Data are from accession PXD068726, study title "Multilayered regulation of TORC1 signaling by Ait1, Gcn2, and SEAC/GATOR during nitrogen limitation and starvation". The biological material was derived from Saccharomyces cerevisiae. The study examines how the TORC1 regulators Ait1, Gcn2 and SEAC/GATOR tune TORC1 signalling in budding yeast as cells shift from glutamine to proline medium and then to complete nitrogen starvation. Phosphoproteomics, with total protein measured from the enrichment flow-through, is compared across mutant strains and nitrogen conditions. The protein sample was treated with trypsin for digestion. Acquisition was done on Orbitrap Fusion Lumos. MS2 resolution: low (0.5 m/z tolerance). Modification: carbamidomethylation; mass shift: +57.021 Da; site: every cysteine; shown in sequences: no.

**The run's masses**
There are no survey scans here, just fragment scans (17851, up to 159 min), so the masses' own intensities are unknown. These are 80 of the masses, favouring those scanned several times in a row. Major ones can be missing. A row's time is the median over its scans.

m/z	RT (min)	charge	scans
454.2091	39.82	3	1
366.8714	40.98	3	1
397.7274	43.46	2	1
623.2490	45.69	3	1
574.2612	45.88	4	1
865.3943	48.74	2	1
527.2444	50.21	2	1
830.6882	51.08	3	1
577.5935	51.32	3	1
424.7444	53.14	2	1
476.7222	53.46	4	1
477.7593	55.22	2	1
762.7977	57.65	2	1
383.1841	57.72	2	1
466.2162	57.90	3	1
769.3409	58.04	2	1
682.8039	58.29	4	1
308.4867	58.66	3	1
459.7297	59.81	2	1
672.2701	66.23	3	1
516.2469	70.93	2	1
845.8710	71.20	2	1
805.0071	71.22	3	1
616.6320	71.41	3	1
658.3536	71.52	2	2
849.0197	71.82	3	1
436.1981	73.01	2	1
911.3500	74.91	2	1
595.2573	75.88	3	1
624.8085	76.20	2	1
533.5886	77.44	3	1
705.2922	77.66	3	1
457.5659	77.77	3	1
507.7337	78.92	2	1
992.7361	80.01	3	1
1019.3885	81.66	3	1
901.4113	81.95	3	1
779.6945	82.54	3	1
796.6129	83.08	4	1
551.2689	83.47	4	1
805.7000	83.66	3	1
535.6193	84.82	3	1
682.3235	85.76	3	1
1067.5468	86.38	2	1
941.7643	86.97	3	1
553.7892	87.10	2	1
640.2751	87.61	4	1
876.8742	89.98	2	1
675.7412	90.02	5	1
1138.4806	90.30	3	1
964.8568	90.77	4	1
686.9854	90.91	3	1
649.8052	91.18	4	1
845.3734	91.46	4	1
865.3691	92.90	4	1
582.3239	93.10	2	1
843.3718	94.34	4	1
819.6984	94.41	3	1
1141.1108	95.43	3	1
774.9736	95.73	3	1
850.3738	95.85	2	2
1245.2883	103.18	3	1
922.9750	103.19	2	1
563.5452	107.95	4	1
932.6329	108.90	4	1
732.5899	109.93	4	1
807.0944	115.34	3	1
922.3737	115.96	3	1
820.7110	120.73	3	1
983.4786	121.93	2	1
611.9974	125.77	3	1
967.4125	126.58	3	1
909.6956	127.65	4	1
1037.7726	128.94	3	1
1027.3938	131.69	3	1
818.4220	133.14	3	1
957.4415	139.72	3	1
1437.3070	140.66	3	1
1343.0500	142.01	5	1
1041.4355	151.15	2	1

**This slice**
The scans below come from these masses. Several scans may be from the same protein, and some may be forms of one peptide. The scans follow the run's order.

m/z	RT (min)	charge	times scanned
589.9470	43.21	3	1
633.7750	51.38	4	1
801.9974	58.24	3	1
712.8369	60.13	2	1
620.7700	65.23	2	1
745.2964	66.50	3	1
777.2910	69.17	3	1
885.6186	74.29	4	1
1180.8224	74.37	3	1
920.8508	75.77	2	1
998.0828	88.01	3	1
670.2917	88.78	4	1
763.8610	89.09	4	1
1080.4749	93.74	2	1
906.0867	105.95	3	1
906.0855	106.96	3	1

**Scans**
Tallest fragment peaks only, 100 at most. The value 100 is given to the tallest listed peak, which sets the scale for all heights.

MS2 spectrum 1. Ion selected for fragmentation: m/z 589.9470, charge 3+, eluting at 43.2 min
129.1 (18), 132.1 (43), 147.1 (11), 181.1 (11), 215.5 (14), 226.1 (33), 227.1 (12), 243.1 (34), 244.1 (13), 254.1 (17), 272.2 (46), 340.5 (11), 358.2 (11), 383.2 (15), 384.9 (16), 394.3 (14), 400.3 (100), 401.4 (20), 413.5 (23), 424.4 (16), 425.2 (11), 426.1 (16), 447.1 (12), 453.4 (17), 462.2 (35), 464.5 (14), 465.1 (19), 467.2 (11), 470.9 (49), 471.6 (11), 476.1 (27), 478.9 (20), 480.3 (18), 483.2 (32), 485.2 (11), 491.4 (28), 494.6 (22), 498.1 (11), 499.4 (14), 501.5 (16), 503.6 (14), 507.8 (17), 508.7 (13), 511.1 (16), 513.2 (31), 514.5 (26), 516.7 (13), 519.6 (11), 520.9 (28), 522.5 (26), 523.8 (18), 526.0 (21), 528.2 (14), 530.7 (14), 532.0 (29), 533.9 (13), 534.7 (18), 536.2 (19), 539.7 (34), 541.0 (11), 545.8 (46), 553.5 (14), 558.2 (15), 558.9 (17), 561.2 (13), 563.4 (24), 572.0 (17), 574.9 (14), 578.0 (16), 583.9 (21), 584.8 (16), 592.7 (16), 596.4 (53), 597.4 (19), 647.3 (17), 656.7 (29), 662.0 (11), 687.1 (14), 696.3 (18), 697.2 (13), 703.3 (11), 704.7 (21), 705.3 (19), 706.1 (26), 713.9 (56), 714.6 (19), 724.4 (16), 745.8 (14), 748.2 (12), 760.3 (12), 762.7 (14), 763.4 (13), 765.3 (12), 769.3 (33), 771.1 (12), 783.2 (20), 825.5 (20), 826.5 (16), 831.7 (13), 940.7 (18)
What it could be:
1. NQDENKDTQLT[+79.9663]PRK via the M+1 peak [fairly confident]
2. NQDENKDT[+79.9663]QLTPRK via the M+1 peak [doubtful]
The peaks do not settle the modification site.
From: Choline-phosphate cytidylyltransferase (PCT1, P13259)
Labelled peaks, assuming the first: 147.1 -> y_1, 243.1 -> b_2, 358.2 -> b_3, 400.3 -> y_3, 401.4 -> y_3 iso1, 462.2 -> y_7^2, 470.9 -> y_11^3 or y_8-H3PO4^2, 483.2 -> y_4-H3PO4, 596.4 -> y_5-H3PO4, 597.4 -> y_5-H3PO4 iso1, 705.3 -> y_11^2, 713.9 -> y_12-H3PO4^2

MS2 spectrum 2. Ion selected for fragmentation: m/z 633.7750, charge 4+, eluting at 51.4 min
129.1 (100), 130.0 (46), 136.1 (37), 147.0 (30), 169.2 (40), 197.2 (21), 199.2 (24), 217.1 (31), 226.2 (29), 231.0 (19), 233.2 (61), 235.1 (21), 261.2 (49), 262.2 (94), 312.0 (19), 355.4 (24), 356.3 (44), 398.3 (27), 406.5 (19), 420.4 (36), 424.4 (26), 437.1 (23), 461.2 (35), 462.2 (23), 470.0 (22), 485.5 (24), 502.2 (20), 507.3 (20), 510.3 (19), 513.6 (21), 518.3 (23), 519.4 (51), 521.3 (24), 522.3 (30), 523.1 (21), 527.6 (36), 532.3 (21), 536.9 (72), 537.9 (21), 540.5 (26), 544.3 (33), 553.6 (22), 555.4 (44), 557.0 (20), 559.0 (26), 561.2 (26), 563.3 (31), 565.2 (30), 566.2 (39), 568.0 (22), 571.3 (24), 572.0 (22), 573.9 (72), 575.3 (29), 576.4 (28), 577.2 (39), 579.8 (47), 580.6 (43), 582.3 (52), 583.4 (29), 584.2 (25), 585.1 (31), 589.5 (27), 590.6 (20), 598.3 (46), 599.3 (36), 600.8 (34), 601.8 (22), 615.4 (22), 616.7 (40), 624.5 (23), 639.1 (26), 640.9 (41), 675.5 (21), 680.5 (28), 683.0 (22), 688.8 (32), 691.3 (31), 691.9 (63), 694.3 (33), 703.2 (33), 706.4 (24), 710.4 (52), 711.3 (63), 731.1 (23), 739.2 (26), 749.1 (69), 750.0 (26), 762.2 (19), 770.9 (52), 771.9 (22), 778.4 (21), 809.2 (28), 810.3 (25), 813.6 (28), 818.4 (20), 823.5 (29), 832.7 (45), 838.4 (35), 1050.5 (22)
What it could be:
1. KT[+79.9663]LSDS[+79.9663]DEDDDDVVKKPSHNK [tentative]
2. KT[+79.9663]LS[+79.9663]DSDEDDDDVVKKPSHNK [doubtful]
3. KTLS[+79.9663]DS[+79.9663]DEDDDDVVKKPSHNK [doubtful]
The peaks do not settle the modification site.
From: RNA polymerase-associated protein CTR9 (CTR9, P89105)
Labelled peaks, assuming the first: 129.1 -> y_1-H2O, 147.0 -> y_1, 261.2 -> y_2, 398.3 -> y_3, 485.5 -> y_4, 510.3 -> b_4, 582.3 -> y_5, 691.3 -> b_11^2 or y_12^2, 694.3 -> b_6-H3PO4, 710.4 -> y_6, 749.1 -> y_13^2 or b_12^2, 809.2 -> b_7-H3PO4, 813.6 -> y_14^2, 838.4 -> y_7

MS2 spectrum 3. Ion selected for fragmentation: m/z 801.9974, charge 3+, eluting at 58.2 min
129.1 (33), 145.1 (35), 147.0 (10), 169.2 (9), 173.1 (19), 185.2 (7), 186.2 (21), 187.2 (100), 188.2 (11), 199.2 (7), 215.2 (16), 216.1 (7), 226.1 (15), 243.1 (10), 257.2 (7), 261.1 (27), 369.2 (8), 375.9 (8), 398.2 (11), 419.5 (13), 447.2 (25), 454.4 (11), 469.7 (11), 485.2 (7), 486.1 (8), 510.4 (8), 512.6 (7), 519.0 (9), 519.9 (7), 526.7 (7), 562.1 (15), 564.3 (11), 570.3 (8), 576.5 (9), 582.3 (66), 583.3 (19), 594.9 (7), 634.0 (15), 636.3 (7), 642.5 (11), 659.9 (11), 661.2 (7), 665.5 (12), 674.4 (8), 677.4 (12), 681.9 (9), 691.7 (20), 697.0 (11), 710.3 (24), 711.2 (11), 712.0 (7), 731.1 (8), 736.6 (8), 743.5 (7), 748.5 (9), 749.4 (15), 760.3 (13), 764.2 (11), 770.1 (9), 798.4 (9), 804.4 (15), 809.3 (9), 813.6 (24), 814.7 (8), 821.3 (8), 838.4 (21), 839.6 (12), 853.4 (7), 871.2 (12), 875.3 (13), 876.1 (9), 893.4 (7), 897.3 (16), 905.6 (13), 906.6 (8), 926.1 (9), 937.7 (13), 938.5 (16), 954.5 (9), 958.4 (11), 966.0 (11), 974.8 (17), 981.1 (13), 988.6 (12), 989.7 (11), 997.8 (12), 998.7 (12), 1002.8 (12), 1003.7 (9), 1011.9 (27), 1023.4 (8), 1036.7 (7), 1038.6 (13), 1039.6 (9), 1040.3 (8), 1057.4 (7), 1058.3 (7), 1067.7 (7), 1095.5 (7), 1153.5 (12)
What it could be:
1. TLS[+79.9663]DS[+79.9663]DEDDDDVVKKPSHNK [fairly confident]
From: RNA polymerase-associated protein CTR9 (CTR9, P89105)
Labelled peaks: 129.1 -> y_1-H2O, 147.0 -> y_1, 187.2 -> a_2, 215.2 -> b_2, 243.1 -> y_2-H2O or y_4^2, 261.1 -> y_2, 398.2 -> y_3, 485.2 -> y_4, 519.0 -> y_9^2, 564.3 -> y_5-H2O, 576.5 -> y_10^2, 582.3 -> y_5, 583.3 -> y_5 iso1, 634.0 -> y_11^2, 710.3 -> y_6, 711.2 -> y_6 iso1, 813.6 -> y_14^2, 838.4 -> y_7, 839.6 -> y_7 iso1, 871.2 -> y_15^2, 905.6 -> y_16-H3PO4^2, 937.7 -> y_8, 954.5 -> y_16^2, 1011.9 -> y_17^2, 1023.4 -> b_8 or b_18-H3PO4^2, 1036.7 -> y_9, 1040.3 -> b_9-H3PO4, 1095.5 -> y_18^2

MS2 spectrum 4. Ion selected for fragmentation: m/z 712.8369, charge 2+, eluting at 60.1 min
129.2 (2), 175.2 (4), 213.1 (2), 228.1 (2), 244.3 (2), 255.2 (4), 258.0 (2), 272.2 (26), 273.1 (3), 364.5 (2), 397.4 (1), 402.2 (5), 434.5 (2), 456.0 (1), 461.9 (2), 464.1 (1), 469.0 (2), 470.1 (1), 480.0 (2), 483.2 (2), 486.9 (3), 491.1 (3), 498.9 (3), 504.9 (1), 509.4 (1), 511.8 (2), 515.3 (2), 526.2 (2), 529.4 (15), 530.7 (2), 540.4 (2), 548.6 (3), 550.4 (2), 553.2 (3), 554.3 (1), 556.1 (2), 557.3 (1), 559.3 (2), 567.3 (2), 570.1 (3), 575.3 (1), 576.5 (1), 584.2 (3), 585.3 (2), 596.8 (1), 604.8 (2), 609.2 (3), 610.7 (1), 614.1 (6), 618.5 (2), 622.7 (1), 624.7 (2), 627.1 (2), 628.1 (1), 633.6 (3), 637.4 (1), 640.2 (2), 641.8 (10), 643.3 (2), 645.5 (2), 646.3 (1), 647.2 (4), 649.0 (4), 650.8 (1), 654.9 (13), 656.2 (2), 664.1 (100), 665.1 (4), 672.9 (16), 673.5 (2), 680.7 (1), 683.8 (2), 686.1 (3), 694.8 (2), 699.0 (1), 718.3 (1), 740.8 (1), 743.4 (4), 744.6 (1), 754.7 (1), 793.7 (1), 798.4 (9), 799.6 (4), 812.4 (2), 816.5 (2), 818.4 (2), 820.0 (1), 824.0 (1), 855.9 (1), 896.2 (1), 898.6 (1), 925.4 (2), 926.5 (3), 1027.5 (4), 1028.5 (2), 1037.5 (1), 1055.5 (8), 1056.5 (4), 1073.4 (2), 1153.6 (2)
What it could be:
1. TSGRLS[+79.9663]VDQEPR [confident]
From: Protein ECM21 (ECM21, P38167)
Labelled peaks: 175.2 -> y_1, 255.2 -> y_2-NH3, 272.2 -> y_2, 402.2 -> b_4, 529.4 -> y_4, 584.2 -> b_6-H3PO4, 664.1 -> prec-H3PO4^2, 743.4 -> y_6, 744.6 -> y_6 iso1, 798.4 -> b_8-H3PO4, 812.4 -> y_7-H3PO4, 926.5 -> b_9-H3PO4, 1055.5 -> b_10-H3PO4, 1056.5 -> b_10-H3PO4 iso1, 1153.6 -> b_10

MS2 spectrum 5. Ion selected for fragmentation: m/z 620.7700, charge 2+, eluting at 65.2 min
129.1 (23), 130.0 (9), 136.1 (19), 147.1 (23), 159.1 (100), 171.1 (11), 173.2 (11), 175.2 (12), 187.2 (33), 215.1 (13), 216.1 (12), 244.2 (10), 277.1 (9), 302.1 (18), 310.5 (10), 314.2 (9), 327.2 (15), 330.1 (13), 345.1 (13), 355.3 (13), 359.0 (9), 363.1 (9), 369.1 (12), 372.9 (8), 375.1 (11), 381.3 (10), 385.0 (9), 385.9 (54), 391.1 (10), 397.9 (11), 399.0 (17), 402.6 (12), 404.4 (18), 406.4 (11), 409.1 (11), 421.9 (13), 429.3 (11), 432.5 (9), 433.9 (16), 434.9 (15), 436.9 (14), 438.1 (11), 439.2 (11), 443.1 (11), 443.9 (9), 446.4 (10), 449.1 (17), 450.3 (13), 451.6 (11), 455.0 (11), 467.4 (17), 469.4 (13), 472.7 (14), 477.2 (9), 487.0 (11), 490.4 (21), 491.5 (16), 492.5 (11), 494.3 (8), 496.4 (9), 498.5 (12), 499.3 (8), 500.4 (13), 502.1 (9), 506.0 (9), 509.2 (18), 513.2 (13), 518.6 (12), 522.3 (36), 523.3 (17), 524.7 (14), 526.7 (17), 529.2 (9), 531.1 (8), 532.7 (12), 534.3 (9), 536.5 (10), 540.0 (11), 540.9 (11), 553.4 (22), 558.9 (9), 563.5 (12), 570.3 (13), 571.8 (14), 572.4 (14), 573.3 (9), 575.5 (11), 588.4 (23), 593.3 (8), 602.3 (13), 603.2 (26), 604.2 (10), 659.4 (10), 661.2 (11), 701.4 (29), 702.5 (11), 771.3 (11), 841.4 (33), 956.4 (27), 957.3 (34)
What it could be:
1. SVDAS[+79.9663]PNDVTR [confident]
From: Exosome complex component CSL4 (CSL4, P53859)
Labelled peaks: 159.1 -> a_2, 175.2 -> y_1, 187.2 -> b_2, 302.1 -> b_3, 355.3 -> b_4-H2O, 375.1 -> y_3, 385.9 -> y_7-H3PO4^2, 490.4 -> y_4, 522.3 -> b_5-H2O, 523.3 -> b_5-H2O iso1, 701.4 -> y_6, 702.5 -> y_6 iso1, 841.4 -> y_8-H3PO4

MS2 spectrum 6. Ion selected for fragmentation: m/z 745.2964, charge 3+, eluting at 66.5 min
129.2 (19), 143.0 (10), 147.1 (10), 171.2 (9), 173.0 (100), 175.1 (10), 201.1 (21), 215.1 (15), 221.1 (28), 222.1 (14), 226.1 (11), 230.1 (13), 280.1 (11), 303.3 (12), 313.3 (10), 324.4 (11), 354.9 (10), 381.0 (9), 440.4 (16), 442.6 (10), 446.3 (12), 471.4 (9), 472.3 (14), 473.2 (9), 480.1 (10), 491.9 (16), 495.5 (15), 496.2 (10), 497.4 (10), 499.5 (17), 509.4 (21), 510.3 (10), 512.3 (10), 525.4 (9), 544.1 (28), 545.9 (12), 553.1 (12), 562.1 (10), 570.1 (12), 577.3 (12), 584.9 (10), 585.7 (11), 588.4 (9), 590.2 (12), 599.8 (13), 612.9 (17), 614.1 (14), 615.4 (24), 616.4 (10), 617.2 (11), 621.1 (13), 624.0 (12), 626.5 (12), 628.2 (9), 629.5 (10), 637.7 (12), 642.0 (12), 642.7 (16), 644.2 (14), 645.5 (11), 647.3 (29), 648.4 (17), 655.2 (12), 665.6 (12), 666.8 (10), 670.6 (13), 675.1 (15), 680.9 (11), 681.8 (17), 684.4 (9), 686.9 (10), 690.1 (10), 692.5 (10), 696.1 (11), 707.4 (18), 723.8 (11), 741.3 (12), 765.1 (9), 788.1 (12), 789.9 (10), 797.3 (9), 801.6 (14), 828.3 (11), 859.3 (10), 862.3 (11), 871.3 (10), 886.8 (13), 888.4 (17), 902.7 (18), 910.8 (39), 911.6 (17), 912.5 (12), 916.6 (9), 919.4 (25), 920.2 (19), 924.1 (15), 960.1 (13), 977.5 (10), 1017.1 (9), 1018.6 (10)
What it could be:
1. TVDDLDNFSNHSS[+79.9663]DS[+79.9663]HRK [doubtful]
2. TVDDLDNFSNHS[+79.9663]SDS[+79.9663]HRK [doubtful]
3. TVDDLDNFSNHS[+79.9663]S[+79.9663]DSHRK [doubtful]
4. TVDDLDNFS[+79.9663]NHSSDS[+79.9663]HRK [doubtful]
The peaks do not settle the modification site.
From: Phospholipid-transporting ATPase NEO1 (NEO1, P40527)
Labelled peaks, assuming the first: 147.1 -> y_1, 173.0 -> a_2, 201.1 -> b_2, 544.1 -> b_5, 910.8 -> y_15-H3PO4^2, 920.2 -> b_8

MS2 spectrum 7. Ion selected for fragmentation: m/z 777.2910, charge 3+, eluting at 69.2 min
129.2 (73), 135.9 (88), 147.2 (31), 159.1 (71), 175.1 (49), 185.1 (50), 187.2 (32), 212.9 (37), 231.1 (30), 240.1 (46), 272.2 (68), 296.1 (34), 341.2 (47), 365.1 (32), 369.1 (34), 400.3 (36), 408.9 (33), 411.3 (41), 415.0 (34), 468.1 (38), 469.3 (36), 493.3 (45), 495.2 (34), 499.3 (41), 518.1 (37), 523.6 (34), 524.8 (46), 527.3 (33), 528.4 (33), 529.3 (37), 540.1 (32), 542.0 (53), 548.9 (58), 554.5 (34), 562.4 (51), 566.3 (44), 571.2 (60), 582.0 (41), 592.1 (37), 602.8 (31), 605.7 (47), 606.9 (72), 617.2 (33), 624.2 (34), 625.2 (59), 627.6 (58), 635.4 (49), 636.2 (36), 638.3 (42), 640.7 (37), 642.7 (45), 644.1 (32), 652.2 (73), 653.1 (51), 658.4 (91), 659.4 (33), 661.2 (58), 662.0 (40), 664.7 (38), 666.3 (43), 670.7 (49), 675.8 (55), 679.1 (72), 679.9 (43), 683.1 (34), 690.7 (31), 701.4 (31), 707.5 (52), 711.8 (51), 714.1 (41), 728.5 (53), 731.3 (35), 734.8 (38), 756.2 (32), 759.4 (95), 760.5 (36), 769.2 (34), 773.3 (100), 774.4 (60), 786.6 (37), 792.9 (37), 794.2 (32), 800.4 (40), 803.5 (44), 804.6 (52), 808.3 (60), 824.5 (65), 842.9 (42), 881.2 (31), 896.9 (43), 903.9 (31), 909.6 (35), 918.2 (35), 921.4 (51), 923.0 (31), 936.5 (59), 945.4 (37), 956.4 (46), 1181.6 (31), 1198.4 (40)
What it could be:
1. DDS[+79.9663]DLS[+79.9663]DKDNEYDEEKPR [confident]
From: RNA polymerase-associated protein CTR9 (CTR9, P89105)
Labelled peaks: 135.9 -> imm. Y, 175.1 -> y_1, 231.1 -> b_2, 272.2 -> y_2, 400.3 -> y_3, 529.3 -> y_4, 658.4 -> y_5, 659.4 -> y_5 iso1, 711.8 -> y_11^2, 773.3 -> y_6, 774.4 -> y_6 iso1, 909.6 -> y_14^2, 936.5 -> y_7

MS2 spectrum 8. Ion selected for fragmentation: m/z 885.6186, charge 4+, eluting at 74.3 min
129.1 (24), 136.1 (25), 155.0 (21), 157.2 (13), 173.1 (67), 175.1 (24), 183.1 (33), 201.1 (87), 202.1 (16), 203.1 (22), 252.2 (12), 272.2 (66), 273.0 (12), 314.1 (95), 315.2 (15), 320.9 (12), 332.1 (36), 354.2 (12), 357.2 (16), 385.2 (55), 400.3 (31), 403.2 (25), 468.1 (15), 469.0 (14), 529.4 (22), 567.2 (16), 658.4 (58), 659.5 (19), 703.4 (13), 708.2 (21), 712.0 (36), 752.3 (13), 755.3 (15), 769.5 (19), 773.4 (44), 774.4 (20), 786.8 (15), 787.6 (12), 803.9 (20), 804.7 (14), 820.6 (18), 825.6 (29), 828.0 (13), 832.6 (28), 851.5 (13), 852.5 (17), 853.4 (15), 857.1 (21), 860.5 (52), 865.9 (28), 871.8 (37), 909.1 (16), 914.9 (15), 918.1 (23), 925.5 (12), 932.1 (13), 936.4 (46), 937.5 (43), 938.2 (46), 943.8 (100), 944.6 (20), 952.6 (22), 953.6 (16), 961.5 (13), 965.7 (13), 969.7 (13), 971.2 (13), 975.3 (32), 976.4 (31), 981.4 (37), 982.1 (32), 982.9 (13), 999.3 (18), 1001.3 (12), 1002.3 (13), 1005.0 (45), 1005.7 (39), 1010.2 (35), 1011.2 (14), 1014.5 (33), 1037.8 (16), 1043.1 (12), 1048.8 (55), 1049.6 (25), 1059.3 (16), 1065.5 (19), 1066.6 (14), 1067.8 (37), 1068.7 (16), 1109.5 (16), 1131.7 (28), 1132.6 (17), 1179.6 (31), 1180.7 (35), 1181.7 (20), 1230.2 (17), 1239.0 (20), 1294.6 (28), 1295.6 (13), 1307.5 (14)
Against scan 7, the neutral mass is about 1209.59 Da heavier. Recurring here: that scan's y_1, y_2, y_3, y_4, y_5, y_6 and y_7.
What it could be:
1. EAMAIS[+79.9663]EHNVKDDSDLS[+79.9663]DKDNEYDEEKPR [fairly confident]
2. EAMAISEHNVKDDS[+79.9663]DLS[+79.9663]DKDNEYDEEKPR [doubtful]
The peaks do not settle the modification site.
From: RNA polymerase-associated protein CTR9 (CTR9, P89105)
Labelled peaks, assuming the first: 136.1 -> imm. Y, 157.2 -> y_1-H2O, 173.1 -> a_2, 175.1 -> y_1, 183.1 -> b_2-H2O, 201.1 -> b_2, 272.2 -> y_2, 314.1 -> b_3-H2O, 332.1 -> b_3, 385.2 -> b_4-H2O, 400.3 -> y_3, 403.2 -> b_4, 529.4 -> y_4, 658.4 -> y_5, 659.5 -> y_5 iso1, 703.4 -> b_12^2, 712.0 -> b_13-H3PO4^2 or y_11^2, 769.5 -> y_12^2, 773.4 -> y_6, 774.4 -> y_6 iso1, 936.4 -> y_7, 961.5 -> y_16-H3PO4^2 or b_24^3, 1010.2 -> y_16^2 or b_18-H3PO4^2, 1065.5 -> y_8, 1066.6 -> y_8 iso1, 1067.8 -> y_17^2, 1179.6 -> y_9, 1239.0 -> y_20^2, 1294.6 -> y_10, 1295.6 -> y_10 iso1

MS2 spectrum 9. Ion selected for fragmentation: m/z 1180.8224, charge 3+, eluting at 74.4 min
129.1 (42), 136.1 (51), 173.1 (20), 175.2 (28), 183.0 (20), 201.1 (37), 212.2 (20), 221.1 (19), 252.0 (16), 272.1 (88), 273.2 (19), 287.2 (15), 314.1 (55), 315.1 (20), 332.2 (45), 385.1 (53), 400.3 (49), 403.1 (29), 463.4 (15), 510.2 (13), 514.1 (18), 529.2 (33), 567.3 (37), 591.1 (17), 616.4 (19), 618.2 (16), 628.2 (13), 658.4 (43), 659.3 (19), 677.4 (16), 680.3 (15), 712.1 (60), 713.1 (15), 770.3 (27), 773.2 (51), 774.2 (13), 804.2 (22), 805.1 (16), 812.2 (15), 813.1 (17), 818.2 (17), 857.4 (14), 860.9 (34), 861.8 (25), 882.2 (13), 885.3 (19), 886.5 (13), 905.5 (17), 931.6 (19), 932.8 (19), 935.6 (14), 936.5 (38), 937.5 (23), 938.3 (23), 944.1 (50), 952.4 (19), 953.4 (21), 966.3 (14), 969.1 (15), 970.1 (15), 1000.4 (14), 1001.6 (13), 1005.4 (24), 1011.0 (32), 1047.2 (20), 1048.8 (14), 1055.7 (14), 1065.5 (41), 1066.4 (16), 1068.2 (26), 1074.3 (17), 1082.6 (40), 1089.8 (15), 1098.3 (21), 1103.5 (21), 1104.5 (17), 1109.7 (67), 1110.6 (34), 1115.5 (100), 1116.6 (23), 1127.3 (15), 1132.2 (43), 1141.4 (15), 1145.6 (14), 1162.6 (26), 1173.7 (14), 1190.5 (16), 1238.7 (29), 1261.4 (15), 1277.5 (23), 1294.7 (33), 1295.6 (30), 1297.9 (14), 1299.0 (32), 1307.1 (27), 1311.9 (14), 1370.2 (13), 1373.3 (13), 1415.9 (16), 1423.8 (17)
Compared with scan 8, the neutral mass is about 1.00 Da heavier. The peaks in common include scan 8's y_1, y_2, y_3, y_4, y_5, y_6, y_7 and y_8.
What it could be:
1. EAMAIS[+79.9663]EHNVKDDSDLS[+79.9663]DKDN[+0.9840]EYDEEKPR [leaning]
2. EAMAIS[+79.9663]EHNVKDDSDLS[+79.9663]DKDNEYDEEKPR via the M+1 peak [doubtful]
3. EAMAISEHNVKDDS[+79.9663]DLS[+79.9663]DKDNEYDEEKPR via the M+1 peak [doubtful]
4. EAMAIS[+79.9663]EHNVKDDS[+79.9663]DLSDKDNEYDEEKPR via the M+1 peak [doubtful]
From: RNA polymerase-associated protein CTR9 (CTR9, P89105)
Labelled peaks, assuming the first: 136.1 -> imm. Y, 173.1 -> a_2, 175.2 -> y_1, 201.1 -> b_2, 272.1 -> y_2, 314.1 -> b_3-H2O, 332.2 -> b_3, 385.1 -> b_4-H2O, 400.3 -> y_3, 403.1 -> b_4, 529.2 -> y_4, 658.4 -> y_5, 659.3 -> y_5 iso1, 773.2 -> y_6, 774.2 -> y_6 iso1, 813.1 -> b_15-H3PO4^2, 860.9 -> y_14-H3PO4^2, 936.5 -> y_7, 937.5 -> y_7 iso1, 1011.0 -> y_16^2, 1065.5 -> y_8, 1066.4 -> y_8 iso1, 1132.2 -> b_20-H3PO4^2, 1162.6 -> b_10 or y_9-H2O, 1238.7 -> b_21^2, 1295.6 -> y_10

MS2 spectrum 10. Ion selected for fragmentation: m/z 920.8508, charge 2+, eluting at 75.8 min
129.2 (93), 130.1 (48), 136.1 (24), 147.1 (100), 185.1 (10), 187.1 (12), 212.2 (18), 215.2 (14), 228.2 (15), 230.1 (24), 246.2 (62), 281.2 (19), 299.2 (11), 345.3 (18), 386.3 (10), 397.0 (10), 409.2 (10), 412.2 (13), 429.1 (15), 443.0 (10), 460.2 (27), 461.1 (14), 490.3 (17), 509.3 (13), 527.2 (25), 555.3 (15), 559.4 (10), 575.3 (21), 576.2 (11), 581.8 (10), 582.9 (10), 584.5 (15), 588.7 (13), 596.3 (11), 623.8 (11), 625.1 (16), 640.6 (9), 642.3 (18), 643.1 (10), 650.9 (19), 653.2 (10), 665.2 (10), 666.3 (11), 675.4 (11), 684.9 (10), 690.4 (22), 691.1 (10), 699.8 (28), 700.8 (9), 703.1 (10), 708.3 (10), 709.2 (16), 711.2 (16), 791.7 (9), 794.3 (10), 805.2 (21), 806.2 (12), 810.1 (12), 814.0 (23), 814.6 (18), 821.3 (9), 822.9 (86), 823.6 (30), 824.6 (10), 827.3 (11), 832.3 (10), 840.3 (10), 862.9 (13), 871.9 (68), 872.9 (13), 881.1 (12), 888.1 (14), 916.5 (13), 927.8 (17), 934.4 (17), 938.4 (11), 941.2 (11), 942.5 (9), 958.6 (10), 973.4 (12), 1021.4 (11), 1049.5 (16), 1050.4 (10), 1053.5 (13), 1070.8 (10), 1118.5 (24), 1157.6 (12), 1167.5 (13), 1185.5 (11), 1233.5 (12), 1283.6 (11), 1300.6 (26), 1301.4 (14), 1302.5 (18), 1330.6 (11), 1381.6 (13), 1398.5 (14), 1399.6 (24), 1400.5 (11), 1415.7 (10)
What it could be:
1. KTLS[+79.9663]DS[+79.9663]DEDDDDVVK [confident]
From: RNA polymerase-associated protein CTR9 (CTR9, P89105)
Labelled peaks: 129.2 -> y_1-H2O, 147.1 -> y_1, 212.2 -> b_2-H2O, 228.2 -> y_2-H2O, 230.1 -> b_2, 246.2 -> y_2, 345.3 -> y_3, 412.2 -> b_4-H3PO4, 460.2 -> y_4, 527.2 -> b_5-H3PO4 or b_9-H3PO4^2, 575.3 -> y_5, 666.3 -> y_11^2, 690.4 -> y_6, 805.2 -> y_7, 806.2 -> y_7 iso1, 871.9 -> prec-H3PO4^2, 934.4 -> y_8, 938.4 -> b_8-H3PO4, 1049.5 -> y_9, 1050.4 -> y_9 iso1, 1053.5 -> b_9-H3PO4, 1118.5 -> y_10-H3PO4, 1233.5 -> y_11-H3PO4, 1398.5 -> b_12-H3PO4

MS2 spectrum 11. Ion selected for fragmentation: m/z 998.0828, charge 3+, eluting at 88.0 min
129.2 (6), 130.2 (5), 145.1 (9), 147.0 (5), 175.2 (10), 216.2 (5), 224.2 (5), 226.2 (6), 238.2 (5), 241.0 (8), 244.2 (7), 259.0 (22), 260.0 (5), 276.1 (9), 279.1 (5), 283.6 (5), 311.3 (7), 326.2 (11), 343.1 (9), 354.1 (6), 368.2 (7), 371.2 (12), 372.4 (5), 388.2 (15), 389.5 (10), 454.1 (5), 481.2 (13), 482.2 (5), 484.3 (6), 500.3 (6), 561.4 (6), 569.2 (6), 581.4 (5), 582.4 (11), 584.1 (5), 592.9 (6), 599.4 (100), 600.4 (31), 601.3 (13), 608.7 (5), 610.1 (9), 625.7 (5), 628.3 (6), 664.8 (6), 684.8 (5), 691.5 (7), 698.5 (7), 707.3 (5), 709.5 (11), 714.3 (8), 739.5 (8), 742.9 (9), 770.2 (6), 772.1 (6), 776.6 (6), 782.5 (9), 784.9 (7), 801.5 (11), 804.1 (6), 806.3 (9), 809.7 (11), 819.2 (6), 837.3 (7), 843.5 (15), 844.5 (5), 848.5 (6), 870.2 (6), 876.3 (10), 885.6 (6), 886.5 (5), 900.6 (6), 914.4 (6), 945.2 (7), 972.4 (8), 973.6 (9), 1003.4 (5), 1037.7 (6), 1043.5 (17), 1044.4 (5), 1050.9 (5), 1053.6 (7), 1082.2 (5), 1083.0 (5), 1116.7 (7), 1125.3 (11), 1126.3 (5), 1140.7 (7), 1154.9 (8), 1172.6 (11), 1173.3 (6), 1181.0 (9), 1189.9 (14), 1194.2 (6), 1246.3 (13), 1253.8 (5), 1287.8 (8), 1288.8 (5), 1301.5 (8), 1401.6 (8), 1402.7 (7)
What it could be:
1. SGNEEES[+79.9663]GNEQVNHNDEAEEDPLLTR [confident]
From: Palmitoyltransferase AKR1 (AKR1, P39010)
Labelled peaks: 145.1 -> b_2, 175.2 -> y_1, 276.1 -> y_2, 371.2 -> b_4-NH3 or y_3-H2O, 388.2 -> b_4, 581.4 -> y_5-H2O, 582.4 -> y_5-NH3, 599.4 -> y_5, 600.4 -> y_5 iso1, 628.3 -> b_6-H2O, 843.5 -> y_7, 844.5 -> y_7 iso1, 870.2 -> b_8, 876.3 -> y_15^2, 972.4 -> y_8, 1043.5 -> y_9, 1044.4 -> y_9 iso1, 1125.3 -> y_20-H3PO4^2, 1172.6 -> y_10, 1246.3 -> b_22^2, 1253.8 -> b_23-H3PO4^2, 1287.8 -> y_11, 1288.8 -> y_11 iso1, 1401.6 -> y_12, 1402.7 -> y_12 iso1

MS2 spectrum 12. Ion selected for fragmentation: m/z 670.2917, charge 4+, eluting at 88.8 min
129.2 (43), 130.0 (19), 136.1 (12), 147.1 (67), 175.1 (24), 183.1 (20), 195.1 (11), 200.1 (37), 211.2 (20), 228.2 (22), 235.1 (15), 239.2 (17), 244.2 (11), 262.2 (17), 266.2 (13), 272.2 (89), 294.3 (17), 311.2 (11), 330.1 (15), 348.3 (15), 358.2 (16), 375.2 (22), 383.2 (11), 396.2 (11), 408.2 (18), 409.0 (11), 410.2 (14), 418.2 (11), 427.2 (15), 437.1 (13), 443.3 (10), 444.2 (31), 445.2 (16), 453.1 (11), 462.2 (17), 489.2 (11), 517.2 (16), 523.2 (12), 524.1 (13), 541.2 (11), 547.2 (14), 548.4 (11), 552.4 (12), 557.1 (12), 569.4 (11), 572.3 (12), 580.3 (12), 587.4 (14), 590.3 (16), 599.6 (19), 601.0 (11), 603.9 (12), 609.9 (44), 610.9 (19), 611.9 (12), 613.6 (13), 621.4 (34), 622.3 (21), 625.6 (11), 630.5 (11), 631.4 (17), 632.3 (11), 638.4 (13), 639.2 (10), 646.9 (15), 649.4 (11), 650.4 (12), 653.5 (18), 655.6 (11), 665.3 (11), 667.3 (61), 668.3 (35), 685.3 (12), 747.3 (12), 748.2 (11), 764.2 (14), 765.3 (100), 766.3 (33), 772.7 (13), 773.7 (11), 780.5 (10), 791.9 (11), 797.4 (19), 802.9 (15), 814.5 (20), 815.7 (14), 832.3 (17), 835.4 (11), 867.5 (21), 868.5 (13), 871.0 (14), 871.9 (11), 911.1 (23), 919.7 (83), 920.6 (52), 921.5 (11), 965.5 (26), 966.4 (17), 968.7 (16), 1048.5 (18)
What it could be:
1. SSNTDTHPLMYDNRLS[+79.9663]QDDNFK [confident]
From: Phospholipid-transporting ATPase NEO1 (NEO1, P40527)
Labelled peaks: 129.2 -> y_1-H2O, 136.1 -> imm. Y, 147.1 -> y_1, 175.1 -> b_2, 272.2 -> b_3-NH3, 294.3 -> y_2, 408.2 -> y_3, 523.2 -> y_4, 609.9 -> y_10-H3PO4^2, 638.4 -> y_5, 667.3 -> y_11-H3PO4^2, 919.7 -> y_14^2 or y_15-H3PO4^2, 968.7 -> y_15^2

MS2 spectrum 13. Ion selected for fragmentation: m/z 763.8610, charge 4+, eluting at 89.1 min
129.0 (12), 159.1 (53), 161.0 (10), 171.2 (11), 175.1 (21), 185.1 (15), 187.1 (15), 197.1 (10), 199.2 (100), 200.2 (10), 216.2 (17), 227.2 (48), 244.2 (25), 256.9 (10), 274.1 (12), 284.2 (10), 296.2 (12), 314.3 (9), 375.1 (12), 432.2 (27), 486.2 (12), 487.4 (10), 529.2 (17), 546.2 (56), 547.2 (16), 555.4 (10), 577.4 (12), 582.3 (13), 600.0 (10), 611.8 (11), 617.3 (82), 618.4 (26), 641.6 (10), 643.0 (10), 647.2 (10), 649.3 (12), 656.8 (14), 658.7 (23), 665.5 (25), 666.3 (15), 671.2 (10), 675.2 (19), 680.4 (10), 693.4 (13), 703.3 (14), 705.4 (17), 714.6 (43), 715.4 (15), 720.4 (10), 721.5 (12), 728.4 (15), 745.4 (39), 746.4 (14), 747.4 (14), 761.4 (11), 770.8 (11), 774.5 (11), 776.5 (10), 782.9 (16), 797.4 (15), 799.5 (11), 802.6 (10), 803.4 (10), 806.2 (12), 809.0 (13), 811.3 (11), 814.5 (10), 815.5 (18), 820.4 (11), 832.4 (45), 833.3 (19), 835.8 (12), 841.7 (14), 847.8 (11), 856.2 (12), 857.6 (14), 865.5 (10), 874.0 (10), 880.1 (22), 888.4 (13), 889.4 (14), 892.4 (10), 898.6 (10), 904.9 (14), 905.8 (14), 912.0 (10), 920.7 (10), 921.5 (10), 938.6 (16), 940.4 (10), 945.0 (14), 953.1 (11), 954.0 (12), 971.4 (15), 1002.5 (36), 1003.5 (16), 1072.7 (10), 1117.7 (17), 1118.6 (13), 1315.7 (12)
What it could be:
1. LLSTPS[+79.9663]PVNRSHNSS[+79.9663]PTNGLSQANGTVR via the M+1 peak [tentative]
2. LLST[+79.9663]PSPVNRSHNSS[+79.9663]PTNGLSQANGTVR via the M+1 peak [doubtful]
3. LLSTPS[+79.9663]PVNRSHNS[+79.9663]SPTNGLSQANGTVR via the M+1 peak [doubtful]
4. LLST[+79.9663]PS[+79.9663]PVNRSHNSSPTNGLSQANGTVR via the M+1 peak [doubtful]
The peaks do not settle the modification site.
From: Protein ECM21 (ECM21, P38167), if the peptide is right
Labelled peaks, assuming the first: 175.1 -> y_1, 199.2 -> a_2, 227.2 -> b_2, 274.1 -> y_2, 296.2 -> b_3-H2O, 314.3 -> b_3, 375.1 -> y_3, 432.2 -> y_4, 546.2 -> y_5, 547.2 -> y_5 iso1, 617.3 -> y_6, 618.4 -> y_6 iso1, 693.4 -> b_13-H3PO4^2, 745.4 -> y_7, 746.4 -> y_7 iso1, 820.4 -> b_15-H3PO4^2, 832.4 -> y_8, 833.3 -> y_8 iso1, 954.0 -> y_18^2, 971.4 -> b_9-H2O, 1002.5 -> y_10, 1003.5 -> y_10 iso1

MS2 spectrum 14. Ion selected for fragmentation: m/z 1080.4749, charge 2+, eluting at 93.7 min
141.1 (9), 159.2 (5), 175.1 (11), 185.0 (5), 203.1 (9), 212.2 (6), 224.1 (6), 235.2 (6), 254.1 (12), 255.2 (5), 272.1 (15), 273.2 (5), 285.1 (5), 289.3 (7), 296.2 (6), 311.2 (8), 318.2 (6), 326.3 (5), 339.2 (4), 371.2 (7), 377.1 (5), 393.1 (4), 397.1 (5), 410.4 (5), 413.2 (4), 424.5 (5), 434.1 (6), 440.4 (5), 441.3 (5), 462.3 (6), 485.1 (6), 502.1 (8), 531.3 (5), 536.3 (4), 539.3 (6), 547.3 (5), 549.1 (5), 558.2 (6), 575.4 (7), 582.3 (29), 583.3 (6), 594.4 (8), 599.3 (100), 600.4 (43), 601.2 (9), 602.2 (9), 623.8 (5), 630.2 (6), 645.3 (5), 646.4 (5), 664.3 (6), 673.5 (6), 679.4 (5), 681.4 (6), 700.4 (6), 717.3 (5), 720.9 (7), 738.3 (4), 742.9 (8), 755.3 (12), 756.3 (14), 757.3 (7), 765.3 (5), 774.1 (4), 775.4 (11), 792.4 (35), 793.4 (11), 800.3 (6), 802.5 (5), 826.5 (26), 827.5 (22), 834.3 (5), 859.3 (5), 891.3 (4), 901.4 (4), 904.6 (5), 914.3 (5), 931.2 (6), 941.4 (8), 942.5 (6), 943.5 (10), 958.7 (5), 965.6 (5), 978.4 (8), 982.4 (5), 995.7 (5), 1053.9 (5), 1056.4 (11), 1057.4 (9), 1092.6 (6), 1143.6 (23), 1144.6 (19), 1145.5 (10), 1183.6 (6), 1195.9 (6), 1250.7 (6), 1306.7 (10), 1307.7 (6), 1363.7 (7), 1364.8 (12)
What it could be:
1. TTSVSGPS[+79.9663]GYSDDAGVPNVNR [tentative]
2. TTS[+79.9663]VSGPSGYSDDAGVPNVNR [doubtful]
3. TTSVS[+79.9663]GPSGYSDDAGVPNVNR [doubtful]
The peaks do not settle the modification site.
From: Protein ECM21 (ECM21, P38167)
Labelled peaks, assuming the first: 175.1 -> y_1 or a_2, 185.0 -> b_2-H2O, 203.1 -> b_2, 272.1 -> b_3-H2O or y_2-NH3, 289.3 -> y_2, 502.1 -> y_4, 582.3 -> y_5-NH3, 583.3 -> y_5-NH3 iso1, 599.3 -> y_5, 600.4 -> y_5 iso1, 602.2 -> a_7, 681.4 -> y_6-NH3, 755.3 -> y_7, 756.3 -> b_9-H3PO4, 757.3 -> b_9-H3PO4 iso1, 826.5 -> y_8, 941.4 -> y_9, 942.5 -> y_9 iso1, 1056.4 -> y_10, 1057.4 -> y_10 iso1, 1143.6 -> y_11, 1144.6 -> y_11 iso1, 1306.7 -> y_12, 1307.7 -> y_12 iso1

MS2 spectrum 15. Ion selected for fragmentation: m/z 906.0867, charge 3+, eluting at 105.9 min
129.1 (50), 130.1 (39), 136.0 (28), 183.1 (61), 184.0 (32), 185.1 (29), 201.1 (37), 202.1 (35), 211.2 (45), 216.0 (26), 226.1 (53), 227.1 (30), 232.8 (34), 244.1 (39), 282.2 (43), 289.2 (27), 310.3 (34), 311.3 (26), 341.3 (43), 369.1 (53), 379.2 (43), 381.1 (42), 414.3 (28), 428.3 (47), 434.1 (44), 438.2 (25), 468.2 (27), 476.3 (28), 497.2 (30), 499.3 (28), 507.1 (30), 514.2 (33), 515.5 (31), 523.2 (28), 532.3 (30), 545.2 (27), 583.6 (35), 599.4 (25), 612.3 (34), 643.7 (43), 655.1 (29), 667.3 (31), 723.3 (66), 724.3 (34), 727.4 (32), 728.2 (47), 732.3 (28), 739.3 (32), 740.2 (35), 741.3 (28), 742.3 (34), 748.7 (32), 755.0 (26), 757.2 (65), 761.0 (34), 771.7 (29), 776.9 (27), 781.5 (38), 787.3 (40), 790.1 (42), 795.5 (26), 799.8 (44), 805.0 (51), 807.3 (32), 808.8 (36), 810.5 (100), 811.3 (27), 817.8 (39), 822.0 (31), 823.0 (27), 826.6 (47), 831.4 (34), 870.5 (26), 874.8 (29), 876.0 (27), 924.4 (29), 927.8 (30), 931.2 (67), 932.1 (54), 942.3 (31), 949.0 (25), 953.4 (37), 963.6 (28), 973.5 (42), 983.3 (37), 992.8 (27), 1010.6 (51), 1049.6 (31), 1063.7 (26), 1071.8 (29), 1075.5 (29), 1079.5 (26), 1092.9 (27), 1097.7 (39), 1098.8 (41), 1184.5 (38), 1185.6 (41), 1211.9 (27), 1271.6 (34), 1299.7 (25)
What it could be:
1. QDSNSPQPIVS[+79.9663]PDSSSSLSSTTSSLK [confident]
From: Protein ECM21 (ECM21, P38167)
Labelled peaks: 216.0 -> a_2, 434.1 -> y_4, 723.3 -> y_7, 724.3 -> y_7 iso1, 742.3 -> y_15^2, 757.2 -> b_7, 776.9 -> y_16-H3PO4^2, 810.5 -> b_15^2 or y_8, 1079.5 -> y_11-H2O, 1092.9 -> y_21^2 or b_22-H3PO4^2, 1184.5 -> y_12, 1185.6 -> b_23^2, 1271.6 -> y_13

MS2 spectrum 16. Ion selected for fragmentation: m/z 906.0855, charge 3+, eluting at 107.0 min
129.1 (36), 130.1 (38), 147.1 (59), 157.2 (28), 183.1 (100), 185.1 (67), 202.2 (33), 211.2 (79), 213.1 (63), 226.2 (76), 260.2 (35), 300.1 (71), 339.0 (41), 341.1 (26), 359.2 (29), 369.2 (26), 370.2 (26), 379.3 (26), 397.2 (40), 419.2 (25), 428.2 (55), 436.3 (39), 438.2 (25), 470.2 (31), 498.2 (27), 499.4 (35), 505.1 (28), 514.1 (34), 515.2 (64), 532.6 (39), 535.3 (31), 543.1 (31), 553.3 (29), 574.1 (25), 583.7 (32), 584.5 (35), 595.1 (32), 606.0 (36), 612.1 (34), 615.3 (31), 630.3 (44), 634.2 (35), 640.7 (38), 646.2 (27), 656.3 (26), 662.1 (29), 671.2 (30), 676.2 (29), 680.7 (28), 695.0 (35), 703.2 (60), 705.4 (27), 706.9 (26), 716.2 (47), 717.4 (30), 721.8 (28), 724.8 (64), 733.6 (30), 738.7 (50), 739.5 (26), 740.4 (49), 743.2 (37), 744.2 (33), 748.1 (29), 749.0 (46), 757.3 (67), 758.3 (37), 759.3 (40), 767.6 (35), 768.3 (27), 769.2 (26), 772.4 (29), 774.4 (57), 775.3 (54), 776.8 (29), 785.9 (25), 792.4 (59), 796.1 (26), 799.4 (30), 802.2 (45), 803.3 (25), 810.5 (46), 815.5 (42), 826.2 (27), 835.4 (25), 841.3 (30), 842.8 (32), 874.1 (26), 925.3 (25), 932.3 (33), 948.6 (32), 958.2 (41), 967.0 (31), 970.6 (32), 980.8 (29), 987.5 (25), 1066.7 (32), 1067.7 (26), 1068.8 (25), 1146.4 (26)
What it could be:
1. QDSNSPQPIVSPDSSSSLSSTTS[+79.9663]SLK [doubtful]
2. QDSNSPQPIVSPDSSSSLSSTT[+79.9663]SSLK [doubtful]
3. QDSNSPQPIVSPDSSSSLSSTTSS[+79.9663]LK [doubtful]
4. QDSNSPQPIVSPDSSSSLSST[+79.9663]TSSLK [doubtful]
The peaks do not settle the modification site.
From: Protein ECM21 (ECM21, P38167), if the peptide is right
Labelled peaks, assuming the first: 129.1 -> y_1-H2O, 147.1 -> y_1, 260.2 -> y_2, 514.1 -> y_4, 615.3 -> y_5, 676.2 -> y_13^2, 705.4 -> y_7-H3PO4, 716.2 -> y_6, 733.6 -> y_15-H3PO4^2 or y_14^2, 757.3 -> b_7, 758.3 -> b_7 iso1, 792.4 -> y_8-H3PO4, 826.2 -> y_16^2, 932.3 -> y_18^2, 980.8 -> y_19^2

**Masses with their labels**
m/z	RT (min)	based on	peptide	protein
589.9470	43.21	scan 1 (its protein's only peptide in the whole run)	NQDENKDTQLT[+79.9663]PRK via the M+1 peak (site uncertain)	PCT1 (rests on one peptide)
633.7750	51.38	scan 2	KT[+79.9663]LSDS[+79.9663]DEDDDDVVKKPSHNK (site uncertain)	CTR9
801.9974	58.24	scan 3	TLS[+79.9663]DS[+79.9663]DEDDDDVVKKPSHNK	CTR9
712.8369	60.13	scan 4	TSGRLS[+79.9663]VDQEPR	ECM21
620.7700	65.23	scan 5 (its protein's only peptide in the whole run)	SVDAS[+79.9663]PNDVTR	CSL4 (rests on one peptide)
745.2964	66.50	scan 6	TVDDLDNFSNHSS[+79.9663]DS[+79.9663]HRK (site uncertain)	NEO1
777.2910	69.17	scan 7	DDS[+79.9663]DLS[+79.9663]DKDNEYDEEKPR	CTR9
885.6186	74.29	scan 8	EAMAIS[+79.9663]EHNVKDDSDLS[+79.9663]DKDNEYDEEKPR (site uncertain)	CTR9
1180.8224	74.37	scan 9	EAMAIS[+79.9663]EHNVKDDSDLS[+79.9663]DKDN[+0.9840]EYDEEKPR (modification uncertain)	CTR9
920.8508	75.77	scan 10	KTLS[+79.9663]DS[+79.9663]DEDDDDVVK	CTR9
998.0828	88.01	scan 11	SGNEEES[+79.9663]GNEQVNHNDEAEEDPLLTR	AKR1
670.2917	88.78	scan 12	SSNTDTHPLMYDNRLS[+79.9663]QDDNFK	NEO1
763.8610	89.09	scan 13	LLSTPS[+79.9663]PVNRSHNSS[+79.9663]PTNGLSQANGTVR via the M+1 peak (only a guess)	ECM21, if the peptide is right
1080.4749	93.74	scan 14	TTSVSGPS[+79.9663]GYSDDAGVPNVNR (site uncertain)	ECM21
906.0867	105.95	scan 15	QDSNSPQPIVS[+79.9663]PDSSSSLSSTTSSLK	ECM21
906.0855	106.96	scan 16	QDSNSPQPIVSPDSSSSLSSTTS[+79.9663]SLK (only a guess)	ECM21, if the peptide is right

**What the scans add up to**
- Scans 2, 3, 7, 8, 9 and 10: 5 peptides of RNA polymerase-associated protein CTR9 (CTR9, P89105). These scans cover residues 961-989 and 1012-1032 of its 1077 residues.
- Scans 4, 14 and 15: 3 peptides of Protein ECM21 (ECM21, P38167). These scans cover residues 135-146, 488-513 and 958-978 of its 1117 residues. Scans 13 and 16 may belong here too.
- Scans 6 and 12: 2 peptides of Phospholipid-transporting ATPase NEO1 (NEO1, P40527). These scans cover residues 69-108 of its 1151 residues.